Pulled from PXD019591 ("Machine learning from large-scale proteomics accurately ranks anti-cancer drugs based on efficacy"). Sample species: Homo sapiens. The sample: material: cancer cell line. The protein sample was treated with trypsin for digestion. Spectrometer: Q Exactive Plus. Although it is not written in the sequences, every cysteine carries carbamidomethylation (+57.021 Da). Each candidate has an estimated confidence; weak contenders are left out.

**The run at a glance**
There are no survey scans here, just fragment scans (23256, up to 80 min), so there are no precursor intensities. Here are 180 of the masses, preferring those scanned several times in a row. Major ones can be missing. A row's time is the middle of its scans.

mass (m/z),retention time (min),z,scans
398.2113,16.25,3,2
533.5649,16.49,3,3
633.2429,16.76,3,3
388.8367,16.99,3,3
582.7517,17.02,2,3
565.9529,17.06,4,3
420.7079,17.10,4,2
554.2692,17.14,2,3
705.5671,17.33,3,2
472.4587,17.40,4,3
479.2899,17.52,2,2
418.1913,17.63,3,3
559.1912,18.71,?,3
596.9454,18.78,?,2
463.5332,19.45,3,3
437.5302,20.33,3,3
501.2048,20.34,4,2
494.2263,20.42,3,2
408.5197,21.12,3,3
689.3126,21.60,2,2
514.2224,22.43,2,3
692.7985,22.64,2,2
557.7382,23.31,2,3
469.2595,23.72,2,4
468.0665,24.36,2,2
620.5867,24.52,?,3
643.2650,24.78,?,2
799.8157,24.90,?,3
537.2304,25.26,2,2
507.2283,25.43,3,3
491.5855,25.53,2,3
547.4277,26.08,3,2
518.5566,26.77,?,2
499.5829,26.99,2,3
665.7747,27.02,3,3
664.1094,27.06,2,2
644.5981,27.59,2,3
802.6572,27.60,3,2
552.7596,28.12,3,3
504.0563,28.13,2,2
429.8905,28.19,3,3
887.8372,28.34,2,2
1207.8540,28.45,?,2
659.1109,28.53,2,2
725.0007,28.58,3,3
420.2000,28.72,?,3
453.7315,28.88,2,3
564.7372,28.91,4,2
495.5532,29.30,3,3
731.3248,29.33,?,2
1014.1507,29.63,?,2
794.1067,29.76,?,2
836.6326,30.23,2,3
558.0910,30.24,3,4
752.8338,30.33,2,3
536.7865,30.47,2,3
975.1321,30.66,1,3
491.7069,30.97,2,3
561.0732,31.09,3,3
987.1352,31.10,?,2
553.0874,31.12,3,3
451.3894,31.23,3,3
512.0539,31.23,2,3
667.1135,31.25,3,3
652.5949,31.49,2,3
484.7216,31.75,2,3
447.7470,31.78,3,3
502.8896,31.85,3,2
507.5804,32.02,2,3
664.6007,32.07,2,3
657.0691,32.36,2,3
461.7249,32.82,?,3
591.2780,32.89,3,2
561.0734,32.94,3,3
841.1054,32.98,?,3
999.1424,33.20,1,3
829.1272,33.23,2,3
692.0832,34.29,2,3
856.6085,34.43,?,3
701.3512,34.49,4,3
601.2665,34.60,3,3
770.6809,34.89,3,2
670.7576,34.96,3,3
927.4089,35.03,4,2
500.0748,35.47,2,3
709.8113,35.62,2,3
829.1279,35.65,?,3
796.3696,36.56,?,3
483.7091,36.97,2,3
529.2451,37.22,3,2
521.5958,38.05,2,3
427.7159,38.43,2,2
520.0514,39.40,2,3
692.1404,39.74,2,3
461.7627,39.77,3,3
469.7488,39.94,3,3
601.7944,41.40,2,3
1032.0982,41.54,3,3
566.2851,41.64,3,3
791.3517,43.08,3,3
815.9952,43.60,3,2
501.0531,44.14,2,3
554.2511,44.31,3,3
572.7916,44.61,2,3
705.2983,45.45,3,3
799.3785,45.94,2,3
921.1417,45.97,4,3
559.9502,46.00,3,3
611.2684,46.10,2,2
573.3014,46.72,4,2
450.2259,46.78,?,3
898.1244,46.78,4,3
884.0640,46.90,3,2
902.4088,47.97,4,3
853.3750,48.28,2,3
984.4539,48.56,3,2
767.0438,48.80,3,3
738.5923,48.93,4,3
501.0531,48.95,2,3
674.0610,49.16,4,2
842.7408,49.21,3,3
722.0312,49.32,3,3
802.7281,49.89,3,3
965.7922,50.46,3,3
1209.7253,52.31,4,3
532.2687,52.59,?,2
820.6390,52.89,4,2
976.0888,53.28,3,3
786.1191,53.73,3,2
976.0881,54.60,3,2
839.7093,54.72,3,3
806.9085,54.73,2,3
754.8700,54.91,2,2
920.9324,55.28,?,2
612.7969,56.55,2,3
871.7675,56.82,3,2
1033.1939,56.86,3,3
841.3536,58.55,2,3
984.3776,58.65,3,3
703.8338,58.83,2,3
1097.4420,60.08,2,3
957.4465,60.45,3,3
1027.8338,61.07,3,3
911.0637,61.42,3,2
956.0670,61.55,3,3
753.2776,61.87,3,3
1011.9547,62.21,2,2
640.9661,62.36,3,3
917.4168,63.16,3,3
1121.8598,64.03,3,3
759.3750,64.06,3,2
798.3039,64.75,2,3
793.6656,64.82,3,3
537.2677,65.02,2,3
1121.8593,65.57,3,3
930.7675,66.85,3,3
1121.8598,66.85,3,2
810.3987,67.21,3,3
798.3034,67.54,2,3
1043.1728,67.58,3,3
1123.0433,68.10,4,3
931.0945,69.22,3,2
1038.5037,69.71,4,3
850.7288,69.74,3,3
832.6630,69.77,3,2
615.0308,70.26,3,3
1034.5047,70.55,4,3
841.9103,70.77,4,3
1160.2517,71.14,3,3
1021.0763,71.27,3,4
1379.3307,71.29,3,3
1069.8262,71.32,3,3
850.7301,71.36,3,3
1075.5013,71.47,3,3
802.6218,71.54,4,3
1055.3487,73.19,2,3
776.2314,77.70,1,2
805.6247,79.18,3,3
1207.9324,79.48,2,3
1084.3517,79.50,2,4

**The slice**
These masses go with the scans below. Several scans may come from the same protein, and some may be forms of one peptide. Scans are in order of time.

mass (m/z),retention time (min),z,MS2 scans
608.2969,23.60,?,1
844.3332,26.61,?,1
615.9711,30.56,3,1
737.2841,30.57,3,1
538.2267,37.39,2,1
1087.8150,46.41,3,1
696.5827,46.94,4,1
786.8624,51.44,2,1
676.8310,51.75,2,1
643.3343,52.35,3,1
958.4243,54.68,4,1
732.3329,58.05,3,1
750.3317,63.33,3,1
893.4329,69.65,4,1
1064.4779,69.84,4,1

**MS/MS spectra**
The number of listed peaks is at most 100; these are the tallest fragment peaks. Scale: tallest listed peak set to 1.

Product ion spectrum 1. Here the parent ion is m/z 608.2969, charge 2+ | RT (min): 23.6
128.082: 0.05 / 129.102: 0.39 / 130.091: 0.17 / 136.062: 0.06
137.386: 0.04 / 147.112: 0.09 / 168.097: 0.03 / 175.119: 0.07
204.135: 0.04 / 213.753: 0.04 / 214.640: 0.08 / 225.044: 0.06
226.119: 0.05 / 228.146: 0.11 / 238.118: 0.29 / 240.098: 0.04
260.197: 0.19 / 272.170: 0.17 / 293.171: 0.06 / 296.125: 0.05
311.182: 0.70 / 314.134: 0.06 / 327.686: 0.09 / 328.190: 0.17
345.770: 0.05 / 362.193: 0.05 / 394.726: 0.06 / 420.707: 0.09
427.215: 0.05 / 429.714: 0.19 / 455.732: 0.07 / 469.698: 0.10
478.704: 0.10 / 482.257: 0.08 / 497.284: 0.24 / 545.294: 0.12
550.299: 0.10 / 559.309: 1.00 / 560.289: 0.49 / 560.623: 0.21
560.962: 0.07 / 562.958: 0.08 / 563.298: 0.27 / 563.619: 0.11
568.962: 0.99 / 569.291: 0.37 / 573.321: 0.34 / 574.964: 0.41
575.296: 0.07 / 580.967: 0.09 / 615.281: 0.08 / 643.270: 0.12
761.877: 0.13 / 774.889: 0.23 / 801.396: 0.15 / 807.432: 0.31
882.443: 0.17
Fragment annotation:
147.112,y1 +K
260.197,y2 +L
573.321,y5 +PSE
807.432,y7 +PH
228.146,b2 +RA
643.270,b5 +T(ph)PH
478.704,b8^2 +PSE
129.102,y1-H2O
311.182,b3-H3PO4
545.294,b5-H3PO4
429.714,b8-H3PO4^2
469.698,b8-H2O^2
559.309,precursor-H3PO4^2
296.125,int. PSE-H2O
314.134,int. PSE
427.215,int. PSEL
Putative peptide: RAT(ph)PHPSELK
ID confidence: 99%

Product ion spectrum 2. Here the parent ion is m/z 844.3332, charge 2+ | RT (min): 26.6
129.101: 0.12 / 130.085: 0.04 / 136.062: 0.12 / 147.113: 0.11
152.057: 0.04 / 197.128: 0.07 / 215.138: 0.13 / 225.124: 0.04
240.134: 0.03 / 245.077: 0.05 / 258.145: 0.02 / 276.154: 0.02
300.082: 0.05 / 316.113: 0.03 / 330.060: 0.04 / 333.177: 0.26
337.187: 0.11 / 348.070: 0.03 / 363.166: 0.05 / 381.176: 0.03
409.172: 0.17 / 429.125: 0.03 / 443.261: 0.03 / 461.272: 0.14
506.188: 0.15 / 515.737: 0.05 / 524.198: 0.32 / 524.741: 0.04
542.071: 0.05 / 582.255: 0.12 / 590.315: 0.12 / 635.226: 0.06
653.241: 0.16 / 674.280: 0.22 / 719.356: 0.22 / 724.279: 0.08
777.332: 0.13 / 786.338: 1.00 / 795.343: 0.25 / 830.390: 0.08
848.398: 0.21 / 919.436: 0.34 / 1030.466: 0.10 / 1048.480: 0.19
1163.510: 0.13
Fragment annotation:
147.113,y1 +K
276.154,y2 +E
333.177,y3 +G
461.272,y4 +K
590.315,y5 +E
719.356,y6 +E
848.398,y7 +E
919.436,y8 +A
1048.480,y9 +E
524.741,y9^2
1163.510,y10 +D
582.255,y10^2
129.101,y1-H2O
130.085,y1-NH3
258.145,y2-H2O
443.261,y4-H2O
830.390,y7-H2O
1030.466,y9-H2O
515.737,y9-H2O^2
674.280,y12-H3PO4^2
225.124,b2-H2O
215.138,a2
795.343,precursor-H3PO4^2
245.077,int. DE
316.113,int. DEA
Putative peptide: EIS(ph)DDEAEEEKGEK
ID confidence: 99%

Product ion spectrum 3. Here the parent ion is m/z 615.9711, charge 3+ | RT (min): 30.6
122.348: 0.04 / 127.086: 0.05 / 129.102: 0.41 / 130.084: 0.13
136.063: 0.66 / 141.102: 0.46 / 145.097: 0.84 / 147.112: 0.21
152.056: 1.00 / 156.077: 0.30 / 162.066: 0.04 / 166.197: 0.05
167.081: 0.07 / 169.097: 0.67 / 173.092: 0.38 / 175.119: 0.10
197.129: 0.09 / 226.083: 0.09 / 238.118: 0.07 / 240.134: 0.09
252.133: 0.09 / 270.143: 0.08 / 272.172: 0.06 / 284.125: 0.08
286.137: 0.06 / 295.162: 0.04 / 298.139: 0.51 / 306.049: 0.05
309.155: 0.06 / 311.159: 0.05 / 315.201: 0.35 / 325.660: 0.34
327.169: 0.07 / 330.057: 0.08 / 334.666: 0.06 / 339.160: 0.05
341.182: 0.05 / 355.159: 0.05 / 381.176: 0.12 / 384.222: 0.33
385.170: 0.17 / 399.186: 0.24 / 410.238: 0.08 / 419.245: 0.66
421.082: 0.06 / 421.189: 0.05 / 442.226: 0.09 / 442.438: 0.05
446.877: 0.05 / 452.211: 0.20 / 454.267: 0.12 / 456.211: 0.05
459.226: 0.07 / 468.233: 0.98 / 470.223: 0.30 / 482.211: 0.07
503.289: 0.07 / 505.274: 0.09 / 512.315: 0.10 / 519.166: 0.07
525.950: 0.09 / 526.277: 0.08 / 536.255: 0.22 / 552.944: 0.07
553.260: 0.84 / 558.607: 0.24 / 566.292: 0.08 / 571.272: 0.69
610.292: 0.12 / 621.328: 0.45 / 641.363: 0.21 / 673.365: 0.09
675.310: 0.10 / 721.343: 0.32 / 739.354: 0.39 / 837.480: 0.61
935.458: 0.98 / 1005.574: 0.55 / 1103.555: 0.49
Fragment annotation:
147.112,y1 +K
315.201,y3 +PA
610.292,y5 +KS(ph)
935.458,y8 +PVE
468.233,y8^2
1103.555,y10 +PA
558.607,y16^3
173.092,b2 +TA
270.143,b3 +P
341.182,b4 +A
470.223,b5 +E
571.272,b6 +T
129.102,y1-H2O
130.084,y1-NH3
384.222,y4-H3PO4
512.315,y5-H3PO4
641.363,y6-H3PO4
837.480,y8-H3PO4
419.245,y8-H3PO4^2
459.226,y8-H2O^2
1005.574,y10-H3PO4
503.289,y10-H3PO4^2
252.133,b3-H2O
452.211,b5-H2O
553.260,b6-H2O
145.097,a2
442.226,a5
141.102,int. AP-CO
169.097,int. AP
197.129,int. PV
240.134,int. APA
298.139,int. PAE
399.186,int. PAET
454.267,int. PVEK
Putative peptide: TAPAETATPAPVEKS(ph)PAK
ID confidence: 99%

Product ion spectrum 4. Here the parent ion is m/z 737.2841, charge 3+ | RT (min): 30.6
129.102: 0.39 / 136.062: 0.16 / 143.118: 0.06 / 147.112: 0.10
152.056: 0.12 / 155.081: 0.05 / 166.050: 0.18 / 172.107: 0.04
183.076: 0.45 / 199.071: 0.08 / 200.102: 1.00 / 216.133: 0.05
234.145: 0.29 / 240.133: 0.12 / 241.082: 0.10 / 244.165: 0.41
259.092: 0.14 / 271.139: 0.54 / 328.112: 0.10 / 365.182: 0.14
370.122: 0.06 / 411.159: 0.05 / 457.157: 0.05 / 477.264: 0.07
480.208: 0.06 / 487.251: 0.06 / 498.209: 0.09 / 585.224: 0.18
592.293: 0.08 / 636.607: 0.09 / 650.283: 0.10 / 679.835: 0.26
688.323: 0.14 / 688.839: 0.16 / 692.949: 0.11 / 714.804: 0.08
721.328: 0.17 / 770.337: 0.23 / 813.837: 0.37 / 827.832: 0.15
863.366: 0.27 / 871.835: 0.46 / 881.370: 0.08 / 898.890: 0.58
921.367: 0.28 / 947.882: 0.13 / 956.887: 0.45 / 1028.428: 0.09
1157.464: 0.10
Fragment annotation:
147.112,y1 +K
244.165,y2 +P
411.159,y3 +S(ph)
585.224,y5 +SS
770.337,y7 +GK
1028.428,y9 +EE
1157.464,y10 +E
200.102,b2 +AQ
271.139,b3 +A
129.102,y1-H2O
487.251,y5-H3PO4
881.370,y8-H2O
871.835,y15-H3PO4^2
921.367,y16-H3PO4^2
956.887,y17-H3PO4^2
183.076,b2-NH3
172.107,a2
216.133,int. KS
241.082,int. EE-H2O
259.092,int. EE
Putative peptide: AQAVS(ph)EEEEEEEGKSSS(ph)PK
ID confidence: 85%
Alternatives: AQAVS(ph)EEEEEEEGKS(ph)SSPK (confidence 10%); AQAVS(ph)EEEEEEEGKSS(ph)SPK (confidence 5%)

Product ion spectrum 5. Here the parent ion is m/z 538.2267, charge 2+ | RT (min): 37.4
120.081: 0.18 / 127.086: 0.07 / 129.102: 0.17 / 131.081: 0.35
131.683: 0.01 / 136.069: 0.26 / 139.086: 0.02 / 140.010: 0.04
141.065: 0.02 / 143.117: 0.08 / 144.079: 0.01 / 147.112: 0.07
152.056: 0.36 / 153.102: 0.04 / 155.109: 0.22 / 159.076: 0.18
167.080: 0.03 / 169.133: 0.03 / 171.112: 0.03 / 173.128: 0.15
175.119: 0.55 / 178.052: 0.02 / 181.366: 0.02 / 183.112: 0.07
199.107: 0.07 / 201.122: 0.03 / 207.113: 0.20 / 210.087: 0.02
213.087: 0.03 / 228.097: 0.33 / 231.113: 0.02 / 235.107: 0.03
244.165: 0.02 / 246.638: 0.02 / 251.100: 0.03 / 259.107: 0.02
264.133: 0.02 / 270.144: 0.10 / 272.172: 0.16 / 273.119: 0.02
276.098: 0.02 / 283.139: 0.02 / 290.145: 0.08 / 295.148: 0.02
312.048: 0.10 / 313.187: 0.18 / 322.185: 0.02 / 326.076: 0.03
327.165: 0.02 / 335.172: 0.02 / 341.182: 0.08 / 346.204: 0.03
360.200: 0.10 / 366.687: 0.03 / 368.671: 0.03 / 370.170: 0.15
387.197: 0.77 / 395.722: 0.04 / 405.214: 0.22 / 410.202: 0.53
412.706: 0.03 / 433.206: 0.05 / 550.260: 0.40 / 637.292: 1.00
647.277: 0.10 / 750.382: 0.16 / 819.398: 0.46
Fragment annotation:
175.119,y1 +R
290.145,y2 +D
387.197,y3 +P
550.260,y4 +Y
637.292,y5 +S
750.382,y6 +L
159.076,b2 +SA
326.076,b3 +S(ph)
273.119,y2-NH3
370.170,y3-NH3
366.687,y6-H2O^2
819.398,y7-H3PO4
410.202,y7-H3PO4^2
141.065,b2-H2O
228.097,b3-H3PO4
341.182,b4-H3PO4
131.081,a2
173.128,int. LS-CO
183.112,int. LS-H2O
201.122,int. LS
213.087,int. PD
251.100,int. SY
Putative peptide: SAS(ph)LSYPDR
ID confidence: 99%

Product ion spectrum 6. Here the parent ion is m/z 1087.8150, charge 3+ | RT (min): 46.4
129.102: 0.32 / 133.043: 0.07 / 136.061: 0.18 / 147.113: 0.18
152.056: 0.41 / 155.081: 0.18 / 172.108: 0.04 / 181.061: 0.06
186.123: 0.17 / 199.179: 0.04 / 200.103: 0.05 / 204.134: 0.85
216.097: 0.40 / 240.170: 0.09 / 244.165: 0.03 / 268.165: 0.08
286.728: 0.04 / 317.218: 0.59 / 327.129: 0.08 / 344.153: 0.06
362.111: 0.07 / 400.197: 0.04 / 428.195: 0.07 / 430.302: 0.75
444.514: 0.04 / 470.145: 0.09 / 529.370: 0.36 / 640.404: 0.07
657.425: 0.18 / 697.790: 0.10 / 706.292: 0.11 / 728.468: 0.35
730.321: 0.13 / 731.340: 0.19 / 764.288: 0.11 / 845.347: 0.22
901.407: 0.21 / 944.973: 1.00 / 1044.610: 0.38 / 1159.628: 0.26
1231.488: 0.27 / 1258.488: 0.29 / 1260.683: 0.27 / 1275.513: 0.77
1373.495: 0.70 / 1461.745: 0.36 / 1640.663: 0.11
Fragment annotation:
147.113,y1 +K
204.134,y2 +G
317.218,y3 +L
430.302,y4 +L
529.370,y5 +V
657.425,y6 +Q
728.468,y7 +A
1044.610,y10 +STQ
1159.628,y11 +D
1260.683,y12 +T
1461.745,y14 +SN
944.973,y18^2
216.097,b2 +SQ
344.153,b3 +Q
731.340,b7
1373.495,b13
764.288,b15^2 +PG
1640.663,b16 +I
129.102,y1-H2O
186.123,y2-H2O
640.404,y6-NH3
327.129,b3-NH3
901.407,b9-H3PO4
1275.513,b13-H3PO4
155.081,int. PG
172.108,int. QA-CO
200.103,int. QA
268.165,int. PGI
362.111,int. CSN
428.195,int. PGIC
133.043,imm(C(cam))
Putative peptide: SQQSSGRTS(ph)GSDDPGICSNTDSTQAQVLLGK
ID confidence: 45%
Alternatives: SQQSSGRT(ph)SGSDDPGICSNTDSTQAQVLLGK (confidence 20%); SQQSSGRTSGS(ph)DDPGICSNTDSTQAQVLLGK (confidence 20%); SQQSS(ph)GRTSGSDDPGICSNTDSTQAQVLLGK (confidence 5%)

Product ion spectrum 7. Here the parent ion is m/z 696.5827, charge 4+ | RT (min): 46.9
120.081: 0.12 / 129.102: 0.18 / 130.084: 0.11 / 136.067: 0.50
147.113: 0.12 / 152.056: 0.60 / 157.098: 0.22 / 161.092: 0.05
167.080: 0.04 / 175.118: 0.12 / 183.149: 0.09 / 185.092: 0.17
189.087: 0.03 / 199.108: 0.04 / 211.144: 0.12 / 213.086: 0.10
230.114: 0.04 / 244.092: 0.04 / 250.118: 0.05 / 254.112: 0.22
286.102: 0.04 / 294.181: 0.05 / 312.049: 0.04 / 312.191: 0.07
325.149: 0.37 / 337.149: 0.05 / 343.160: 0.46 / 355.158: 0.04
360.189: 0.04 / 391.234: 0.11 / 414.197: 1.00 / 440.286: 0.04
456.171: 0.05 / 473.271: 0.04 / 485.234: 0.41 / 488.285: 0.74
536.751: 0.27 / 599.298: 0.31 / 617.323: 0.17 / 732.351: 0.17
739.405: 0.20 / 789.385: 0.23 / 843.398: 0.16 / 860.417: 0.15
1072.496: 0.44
Fragment annotation:
147.113,y1 +K
294.181,y2 +F
391.234,y3 +P
488.285,y4 +P
617.323,y5 +E
732.351,y6 +D
860.417,y7 +Q
1072.496,y9 +PD
536.751,y9^2
599.298,y15^3
185.092,b2 +SP
129.102,y1-H2O
130.084,y1-NH3
167.080,b2-H2O
355.158,b4-H3PO4
789.385,b8-H3PO4
157.098,a2
183.149,int. PL-CO
199.108,int. PT
211.144,int. PL
213.086,int. PD
244.092,int. DQ
312.191,int. PLT
440.286,int. KPLT
456.171,int. PDQD
120.081,imm(F)
Putative peptide: SPTS(ph)PSHLTHFKPLTPDQDEPPFK
ID confidence: 60%
Alternatives: S(ph)PTSPSHLTHFKPLTPDQDEPPFK (confidence 10%); SPT(ph)SPSHLTHFKPLTPDQDEPPFK (confidence 10%); SPTSPSHLTHFKPLT(ph)PDQDEPPFK (confidence 5%)

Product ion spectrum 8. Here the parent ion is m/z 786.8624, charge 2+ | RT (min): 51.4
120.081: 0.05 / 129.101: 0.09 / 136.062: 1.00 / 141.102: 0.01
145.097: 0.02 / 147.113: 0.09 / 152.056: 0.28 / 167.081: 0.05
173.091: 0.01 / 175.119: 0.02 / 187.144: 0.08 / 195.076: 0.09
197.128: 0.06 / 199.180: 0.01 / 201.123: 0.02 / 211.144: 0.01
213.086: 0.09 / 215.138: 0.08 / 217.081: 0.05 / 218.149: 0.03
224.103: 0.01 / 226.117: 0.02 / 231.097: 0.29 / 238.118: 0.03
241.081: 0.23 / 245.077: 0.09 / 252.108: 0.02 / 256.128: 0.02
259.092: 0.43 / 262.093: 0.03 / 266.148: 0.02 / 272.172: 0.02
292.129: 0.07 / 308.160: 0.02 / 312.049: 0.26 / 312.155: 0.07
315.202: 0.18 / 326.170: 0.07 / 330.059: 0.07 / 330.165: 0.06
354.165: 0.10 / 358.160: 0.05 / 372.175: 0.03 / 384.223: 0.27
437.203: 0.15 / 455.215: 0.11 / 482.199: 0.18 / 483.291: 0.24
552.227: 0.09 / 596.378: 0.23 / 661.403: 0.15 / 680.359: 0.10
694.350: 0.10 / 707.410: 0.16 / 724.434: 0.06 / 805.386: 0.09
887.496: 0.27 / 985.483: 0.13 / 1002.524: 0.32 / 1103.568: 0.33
Fragment annotation:
147.113,y1 +K
218.149,y2 +A
315.202,y3 +P
482.199,y4 +S(ph)
694.350,y6 +LV
259.092,b2 +EE
372.175,b3 +L
129.101,y1-H2O
201.123,y2-NH3
384.223,y4-H3PO4
483.291,y5-H3PO4
596.378,y6-H3PO4
724.434,y7-H3PO4
805.386,y7-NH3
887.496,y8-H3PO4
1002.524,y9-H3PO4
1103.568,y10-H3PO4
241.081,b2-H2O
354.165,b3-H2O
455.215,b4-H2O
231.097,a2
187.144,int. LT-CO
197.128,int. LT-H2O
215.138,int. LT
217.081,int. TD
292.129,int. YQ
312.155,int. LTD-H2O
330.165,int. LTD
Putative peptide: EELTDYQLVS(ph)PAK
ID confidence: 99%

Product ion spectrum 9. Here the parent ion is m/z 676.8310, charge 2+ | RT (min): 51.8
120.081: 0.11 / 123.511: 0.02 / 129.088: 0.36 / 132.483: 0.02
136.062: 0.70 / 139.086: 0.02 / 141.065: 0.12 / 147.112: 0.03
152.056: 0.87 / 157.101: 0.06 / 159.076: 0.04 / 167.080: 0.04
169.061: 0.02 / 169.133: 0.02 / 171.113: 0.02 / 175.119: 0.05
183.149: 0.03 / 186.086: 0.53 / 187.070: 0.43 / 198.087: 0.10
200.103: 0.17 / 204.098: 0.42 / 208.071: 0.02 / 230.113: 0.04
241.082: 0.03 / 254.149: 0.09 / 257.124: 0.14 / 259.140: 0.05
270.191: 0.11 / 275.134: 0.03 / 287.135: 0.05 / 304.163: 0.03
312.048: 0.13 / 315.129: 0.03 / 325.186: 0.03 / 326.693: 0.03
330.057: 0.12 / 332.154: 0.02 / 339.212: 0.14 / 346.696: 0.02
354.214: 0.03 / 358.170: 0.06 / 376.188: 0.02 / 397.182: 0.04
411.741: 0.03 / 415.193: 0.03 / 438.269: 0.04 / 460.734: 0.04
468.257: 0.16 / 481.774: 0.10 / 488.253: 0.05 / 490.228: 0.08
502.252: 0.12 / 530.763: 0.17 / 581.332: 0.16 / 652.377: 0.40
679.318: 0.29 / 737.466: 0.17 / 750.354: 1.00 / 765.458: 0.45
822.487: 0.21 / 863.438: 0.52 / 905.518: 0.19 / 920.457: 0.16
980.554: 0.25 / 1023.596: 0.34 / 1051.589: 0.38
Fragment annotation:
204.098,y2 +QG
275.134,y3 +A
332.154,y4 +G
490.228,y6 +GT
270.191,b2 +RL
679.318,b5 +S(ph)EL
750.354,b6 +A
863.438,b7 +L
920.457,b8 +G
460.734,b8^2
186.086,y2-H2O
187.070,y2-NH3
257.124,y3-H2O
315.129,y4-NH3
415.193,y5-H2O
339.212,b3-H3PO4
468.257,b4-H3PO4
581.332,b5-H3PO4
652.377,b6-H3PO4
326.693,b6-H3PO4^2
765.458,b7-H3PO4
822.487,b8-H3PO4
411.741,b8-H3PO4^2
502.252,b9-H2O^2
980.554,b10-H3PO4
530.763,b10-H2O^2
1051.589,b11-H3PO4
141.065,int. GT-H2O
159.076,int. GT
171.113,int. LG
200.103,int. AQ
230.113,int. TGA
287.135,int. GTGA
358.170,int. TGAQ
Putative peptide: RLS(ph)ELALGTGAQG
ID confidence: 99%

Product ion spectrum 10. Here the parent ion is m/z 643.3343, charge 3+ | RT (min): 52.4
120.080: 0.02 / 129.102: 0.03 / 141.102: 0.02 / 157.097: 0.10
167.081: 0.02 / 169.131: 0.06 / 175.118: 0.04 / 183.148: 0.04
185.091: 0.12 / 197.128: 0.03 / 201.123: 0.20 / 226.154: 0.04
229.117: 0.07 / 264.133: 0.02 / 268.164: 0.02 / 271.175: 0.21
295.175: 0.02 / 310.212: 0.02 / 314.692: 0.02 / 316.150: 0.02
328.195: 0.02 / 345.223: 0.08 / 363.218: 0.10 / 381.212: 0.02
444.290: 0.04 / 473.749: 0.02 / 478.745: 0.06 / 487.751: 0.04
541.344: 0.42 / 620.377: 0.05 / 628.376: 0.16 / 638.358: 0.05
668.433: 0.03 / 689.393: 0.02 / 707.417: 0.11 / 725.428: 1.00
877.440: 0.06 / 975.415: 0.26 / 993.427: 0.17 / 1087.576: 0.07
Fragment annotation:
175.118,y1 +R
345.223,y3 +LG
444.290,y4 +V
541.344,y5 +P
271.175,y5^2
628.376,y6 +S
314.692,y6^2
725.428,y7 +P
363.218,y7^2
229.117,b2 +DL
316.150,b3 +S
993.427,b9
877.440,b17^2
328.195,y3-NH3
707.417,y7-H2O
975.415,b9-H2O
201.123,a2
157.097,int. PS-CO
167.081,int. PS-H2O
185.091,int. PS
197.128,int. PV
226.154,int. PK
310.212,int. PVL
381.212,int. PSPV
620.377,int. PKPSPI
Putative peptide: DLSTS(ph)PKPSPIPSPVLGR
ID confidence: 70%
Alternatives: DLST(ph)SPKPSPIPSPVLGR (confidence 20%); DLSTSPKPS(ph)PIPSPVLGR (confidence 5%)

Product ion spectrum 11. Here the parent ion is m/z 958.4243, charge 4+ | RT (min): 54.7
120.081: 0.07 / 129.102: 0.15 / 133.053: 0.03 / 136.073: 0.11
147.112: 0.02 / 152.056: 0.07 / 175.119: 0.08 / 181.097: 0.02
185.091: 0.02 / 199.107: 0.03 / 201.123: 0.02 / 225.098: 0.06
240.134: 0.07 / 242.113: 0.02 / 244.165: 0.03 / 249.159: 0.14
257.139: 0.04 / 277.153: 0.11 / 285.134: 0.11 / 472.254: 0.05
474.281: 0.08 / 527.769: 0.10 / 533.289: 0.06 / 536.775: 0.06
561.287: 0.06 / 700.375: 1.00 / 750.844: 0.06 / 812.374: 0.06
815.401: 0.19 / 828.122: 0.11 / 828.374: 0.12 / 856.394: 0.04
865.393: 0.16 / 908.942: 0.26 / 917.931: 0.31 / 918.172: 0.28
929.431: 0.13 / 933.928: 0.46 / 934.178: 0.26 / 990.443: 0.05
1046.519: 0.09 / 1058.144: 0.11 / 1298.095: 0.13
Fragment annotation:
175.119,y1 +R
474.281,y3 +WL
700.375,y5 +PE
815.401,y6 +D
472.254,y7^2 +K
536.775,y8^2 +E
277.153,b2 +LY
561.287,b4 +FH
527.769,y8-H2O^2
750.844,y12-H3PO4^2
249.159,a2
533.289,a4
933.928,precursor-H3PO4^4
225.098,int. HS
257.139,int. FH-CO
285.134,int. FH
120.081,imm(F)
136.073,imm(Y)
934.178,precursor-H3PO4^4 isotope
Putative peptide: LYFHSDTCLPLRPQEM(ox)EVDS(ph)EDEKDPEWLR
ID confidence: 50%
Alternatives: LYFHS(ph)DTCLPLRPQEM(ox)EVDSEDEKDPEWLR (confidence 25%); LYFHSDT(ph)CLPLRPQEM(ox)EVDSEDEKDPEWLR (confidence 10%)

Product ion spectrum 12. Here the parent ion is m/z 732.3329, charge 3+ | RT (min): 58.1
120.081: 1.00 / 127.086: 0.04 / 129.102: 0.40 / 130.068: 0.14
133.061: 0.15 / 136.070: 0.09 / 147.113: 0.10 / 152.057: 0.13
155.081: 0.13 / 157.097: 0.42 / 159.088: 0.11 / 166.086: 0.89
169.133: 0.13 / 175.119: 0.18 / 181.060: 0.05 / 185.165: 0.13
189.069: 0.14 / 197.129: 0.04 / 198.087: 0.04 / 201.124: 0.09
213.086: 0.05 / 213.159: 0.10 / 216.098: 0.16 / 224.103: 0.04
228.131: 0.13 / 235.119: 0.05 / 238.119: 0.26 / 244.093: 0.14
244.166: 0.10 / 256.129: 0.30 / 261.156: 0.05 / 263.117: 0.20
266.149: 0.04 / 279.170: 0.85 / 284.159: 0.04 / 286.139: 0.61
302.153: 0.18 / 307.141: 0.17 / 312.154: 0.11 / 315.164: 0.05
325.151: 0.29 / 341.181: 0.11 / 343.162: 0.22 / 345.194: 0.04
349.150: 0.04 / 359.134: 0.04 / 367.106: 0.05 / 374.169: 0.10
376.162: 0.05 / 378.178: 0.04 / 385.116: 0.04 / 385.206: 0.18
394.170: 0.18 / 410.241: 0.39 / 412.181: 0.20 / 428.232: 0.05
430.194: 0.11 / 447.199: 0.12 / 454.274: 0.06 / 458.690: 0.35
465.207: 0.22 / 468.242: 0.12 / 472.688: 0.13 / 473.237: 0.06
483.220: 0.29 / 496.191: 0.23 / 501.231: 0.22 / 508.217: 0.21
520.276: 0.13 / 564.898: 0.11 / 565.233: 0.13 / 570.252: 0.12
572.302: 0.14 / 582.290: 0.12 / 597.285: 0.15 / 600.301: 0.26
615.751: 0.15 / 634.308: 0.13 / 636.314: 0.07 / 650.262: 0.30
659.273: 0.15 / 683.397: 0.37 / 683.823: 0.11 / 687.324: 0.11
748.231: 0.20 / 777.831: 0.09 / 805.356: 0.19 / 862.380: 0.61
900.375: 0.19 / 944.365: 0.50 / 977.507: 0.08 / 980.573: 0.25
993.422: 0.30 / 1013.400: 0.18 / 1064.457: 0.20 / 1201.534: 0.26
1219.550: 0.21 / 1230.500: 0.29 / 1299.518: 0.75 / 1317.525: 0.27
Fragment annotation:
166.086,y1 +F
279.170,y2 +L
944.365,b9
472.688,b9^2
1230.500,b12 +SQA
615.751,b12^2
1317.525,b13 +S
659.273,b13^2
496.191,b5-H3PO4
374.169,b8-H3PO4^2
1013.400,b10-H2O
1219.550,b13-H3PO4
1299.518,b13-H2O
687.324,b15-H3PO4^2
777.831,b16-H2O^2
900.375,b19-H2O^2
238.119,int. ASP-H2O
256.129,int. ASP
266.149,int. PVS-H2O
284.159,int. PVS
315.164,int. VSQ
341.181,int. GPVS
343.162,int. SPGT
430.194,int. PGTSS
501.231,int. PGTSSA
120.081,imm(F)
Putative peptide: SMAHS(ph)PGPVSQASPGTSSAVLF
ID confidence: 70%
Alternatives: S(ph)MAHSPGPVSQASPGTSSAVLF (confidence 20%)

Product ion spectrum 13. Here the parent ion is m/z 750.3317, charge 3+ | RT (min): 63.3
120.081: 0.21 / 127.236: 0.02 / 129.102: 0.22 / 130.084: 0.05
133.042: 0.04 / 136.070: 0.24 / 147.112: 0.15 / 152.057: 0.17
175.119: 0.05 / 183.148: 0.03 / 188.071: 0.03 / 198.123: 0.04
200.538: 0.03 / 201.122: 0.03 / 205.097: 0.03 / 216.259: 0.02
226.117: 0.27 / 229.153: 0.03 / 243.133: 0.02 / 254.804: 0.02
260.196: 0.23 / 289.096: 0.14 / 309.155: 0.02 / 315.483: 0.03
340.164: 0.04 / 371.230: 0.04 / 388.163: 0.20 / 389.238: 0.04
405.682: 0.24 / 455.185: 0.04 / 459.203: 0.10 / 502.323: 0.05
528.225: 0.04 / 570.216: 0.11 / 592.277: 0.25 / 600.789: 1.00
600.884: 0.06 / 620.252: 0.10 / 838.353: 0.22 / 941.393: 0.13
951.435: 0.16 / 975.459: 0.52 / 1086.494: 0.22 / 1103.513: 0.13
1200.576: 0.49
Fragment annotation:
147.112,y1 +K
260.196,y2 +L
389.238,y3 +E
502.323,y4 +L
975.459,y8
1103.513,y9 +Q
1200.576,y10 +P
600.789,y10^2
289.096,b2 +CQ
388.163,b3 +V
459.203,b4 +A
129.102,y1-H2O
130.084,y1-NH3
371.230,y3-H2O
1086.494,y9-NH3
592.277,y10-NH3^2
838.353,b7-H3PO4
951.435,b8-H3PO4
133.042,a1
198.123,int. PQ-CO
226.117,int. PQ
243.133,int. EL
455.185,int. PQND
570.216,int. PQNDD
120.081,imm(F)
Putative peptide: CQVAFS(ph)YLPQNDDELELK
ID confidence: 99%

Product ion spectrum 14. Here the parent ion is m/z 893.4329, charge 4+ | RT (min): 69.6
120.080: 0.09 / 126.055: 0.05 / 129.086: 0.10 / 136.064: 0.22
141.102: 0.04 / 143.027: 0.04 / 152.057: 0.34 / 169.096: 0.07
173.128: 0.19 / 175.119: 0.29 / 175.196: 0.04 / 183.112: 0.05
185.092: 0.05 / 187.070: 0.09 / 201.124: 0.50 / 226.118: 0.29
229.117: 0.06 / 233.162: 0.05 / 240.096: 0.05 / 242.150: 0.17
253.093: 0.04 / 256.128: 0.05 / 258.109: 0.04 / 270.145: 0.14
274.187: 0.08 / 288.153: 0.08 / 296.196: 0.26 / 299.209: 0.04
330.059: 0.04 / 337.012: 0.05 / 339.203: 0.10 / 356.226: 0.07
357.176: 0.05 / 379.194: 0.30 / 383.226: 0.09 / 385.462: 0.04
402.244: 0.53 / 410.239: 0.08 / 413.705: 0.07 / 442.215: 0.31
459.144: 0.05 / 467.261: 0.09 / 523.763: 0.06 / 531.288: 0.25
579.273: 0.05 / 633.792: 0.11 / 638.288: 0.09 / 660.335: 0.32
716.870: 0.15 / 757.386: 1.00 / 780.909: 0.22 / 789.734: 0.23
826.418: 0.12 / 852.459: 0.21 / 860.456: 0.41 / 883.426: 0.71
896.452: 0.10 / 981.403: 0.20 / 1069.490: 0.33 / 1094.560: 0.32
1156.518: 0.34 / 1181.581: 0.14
Fragment annotation:
175.119,y1 +R
274.187,y2 +V
402.244,y4 +GA
531.288,y5 +E
660.335,y6 +E
757.386,y7 +P
379.194,y7^2
981.403,y9 +GS(ph)
201.124,b2 +LS
860.456,b16^2
129.086,y2-NH3^2
826.418,y8-H3PO4
413.705,y8-H3PO4^2
883.426,y9-H3PO4
442.215,y9-H3PO4^2
1069.490,y11-H3PO4
1156.518,y12-H3PO4
183.112,b2-H2O
296.196,b3-H2O
383.226,b4-H2O
173.128,a2
141.102,int. PA-CO
169.096,int. PA
185.092,int. SP
187.070,int. DA
226.118,int. PQ
229.117,int. VE
240.096,int. EQ-H2O
242.150,int. LQ
256.128,int. SPA
258.109,int. EQ
270.145,int. SLS-H2O
288.153,int. SLS
339.203,int. PQL
357.176,int. LQD
410.239,int. PALQ
467.261,int. PQLQ
120.080,imm(F)
Putative peptide: LSLSPALQDALHTFPQLQVEQSGEGS(ph)PEEGAVR
ID confidence: 90%

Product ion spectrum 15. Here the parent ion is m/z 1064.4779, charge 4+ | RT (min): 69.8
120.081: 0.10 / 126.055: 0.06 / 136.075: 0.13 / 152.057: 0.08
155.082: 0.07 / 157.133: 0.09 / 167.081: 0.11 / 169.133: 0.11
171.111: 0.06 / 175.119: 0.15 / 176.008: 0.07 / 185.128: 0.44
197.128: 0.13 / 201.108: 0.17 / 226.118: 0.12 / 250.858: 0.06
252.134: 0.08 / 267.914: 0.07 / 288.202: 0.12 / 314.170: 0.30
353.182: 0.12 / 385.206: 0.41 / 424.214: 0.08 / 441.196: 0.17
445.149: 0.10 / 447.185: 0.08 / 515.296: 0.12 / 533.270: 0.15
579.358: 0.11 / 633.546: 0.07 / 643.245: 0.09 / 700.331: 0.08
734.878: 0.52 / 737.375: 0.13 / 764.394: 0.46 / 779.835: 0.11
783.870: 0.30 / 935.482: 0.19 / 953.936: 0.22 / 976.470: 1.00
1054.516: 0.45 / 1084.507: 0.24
Fragment annotation:
175.119,y1 +R
288.202,y2 +L
764.394,y6
976.470,y8 +PD
783.870,y13^2
1084.507,y19^2
185.128,b2 +LA
314.170,b3 +E
385.206,b4 +A
737.375,b8
935.482,b10 +PT
734.878,y13-H3PO4^2
157.133,a2
155.082,int. GP
169.133,int. PV-CO
171.111,int. LG
197.128,int. PV
226.118,int. PQ
353.182,int. APSP
441.196,int. PVED
120.081,imm(F)
Putative peptide: LAEAPSPAPTPS(ph)PT(ph)PVEDLGPQTSTSPGRLS(ph)PDFAEELR
ID confidence: 40%
Alternatives: LAEAPSPAPTPS(ph)PTPVEDLGPQTSTS(ph)PGRLS(ph)PDFAEELR (confidence 10%); LAEAPSPAPT(ph)PS(ph)PTPVEDLGPQTSTSPGRLS(ph)PDFAEELR (confidence 5%)

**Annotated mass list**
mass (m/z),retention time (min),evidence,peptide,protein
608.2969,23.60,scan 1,RAT(ph)PHPSELK,SCRIB
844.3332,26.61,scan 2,EIS(ph)DDEAEEEKGEK,HSP90AB1 (or a close relative)
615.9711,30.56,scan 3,TAPAETATPAPVEKS(ph)PAK,H1-5
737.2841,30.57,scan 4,AQAVS(ph)EEEEEEEGKSSS(ph)PK (site uncertain),DDX24
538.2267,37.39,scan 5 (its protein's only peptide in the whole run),SAS(ph)LSYPDR,CNNM4 (rests on one peptide)
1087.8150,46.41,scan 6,SQQSSGRTS(ph)GSDDPGICSNTDSTQAQVLLGK (site uncertain),EHBP1
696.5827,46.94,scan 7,SPTS(ph)PSHLTHFKPLTPDQDEPPFK (site uncertain),PIKFYVE
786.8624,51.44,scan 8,EELTDYQLVS(ph)PAK,DDX24
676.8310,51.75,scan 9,RLS(ph)ELALGTGAQG,MICAL1
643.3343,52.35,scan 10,DLSTS(ph)PKPSPIPSPVLGR (site uncertain),EHBP1
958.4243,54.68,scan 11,LYFHSDTCLPLRPQEM(ox)EVDS(ph)EDEKDPEWLR (site uncertain),SUZ12
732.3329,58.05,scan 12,SMAHS(ph)PGPVSQASPGTSSAVLF (site uncertain),MICAL1
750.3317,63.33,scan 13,CQVAFS(ph)YLPQNDDELELK,SH3KBP1
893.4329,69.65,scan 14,LSLSPALQDALHTFPQLQVEQSGEGS(ph)PEEGAVR,PRR12
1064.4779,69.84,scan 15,LAEAPSPAPTPS(ph)PT(ph)PVEDLGPQTSTSPGRLS(ph)PDFAEELR (only a guess),"a variant or close relative of SCRIB, if the peptide is right"

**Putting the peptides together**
- Scans 4 and 8: 2 peptides of ATP-dependent RNA helicase DDX24 (DDX24, Q9GZR7). These scans cover residues 51-63 and 78-96 of its 859 residues.
- Scans 6 and 10: 2 peptides of EH domain-binding protein 1 (EHBP1, Q8NDI1). These scans cover residues 424-441 and 656-686 of its 1231 residues.
- Scans 9 and 12: 2 peptides of [F-actin]-monooxygenase MICAL1 (MICAL1, Q8TDZ2). These scans cover residues 613-634 and 1055-1067 of its 1067 residues.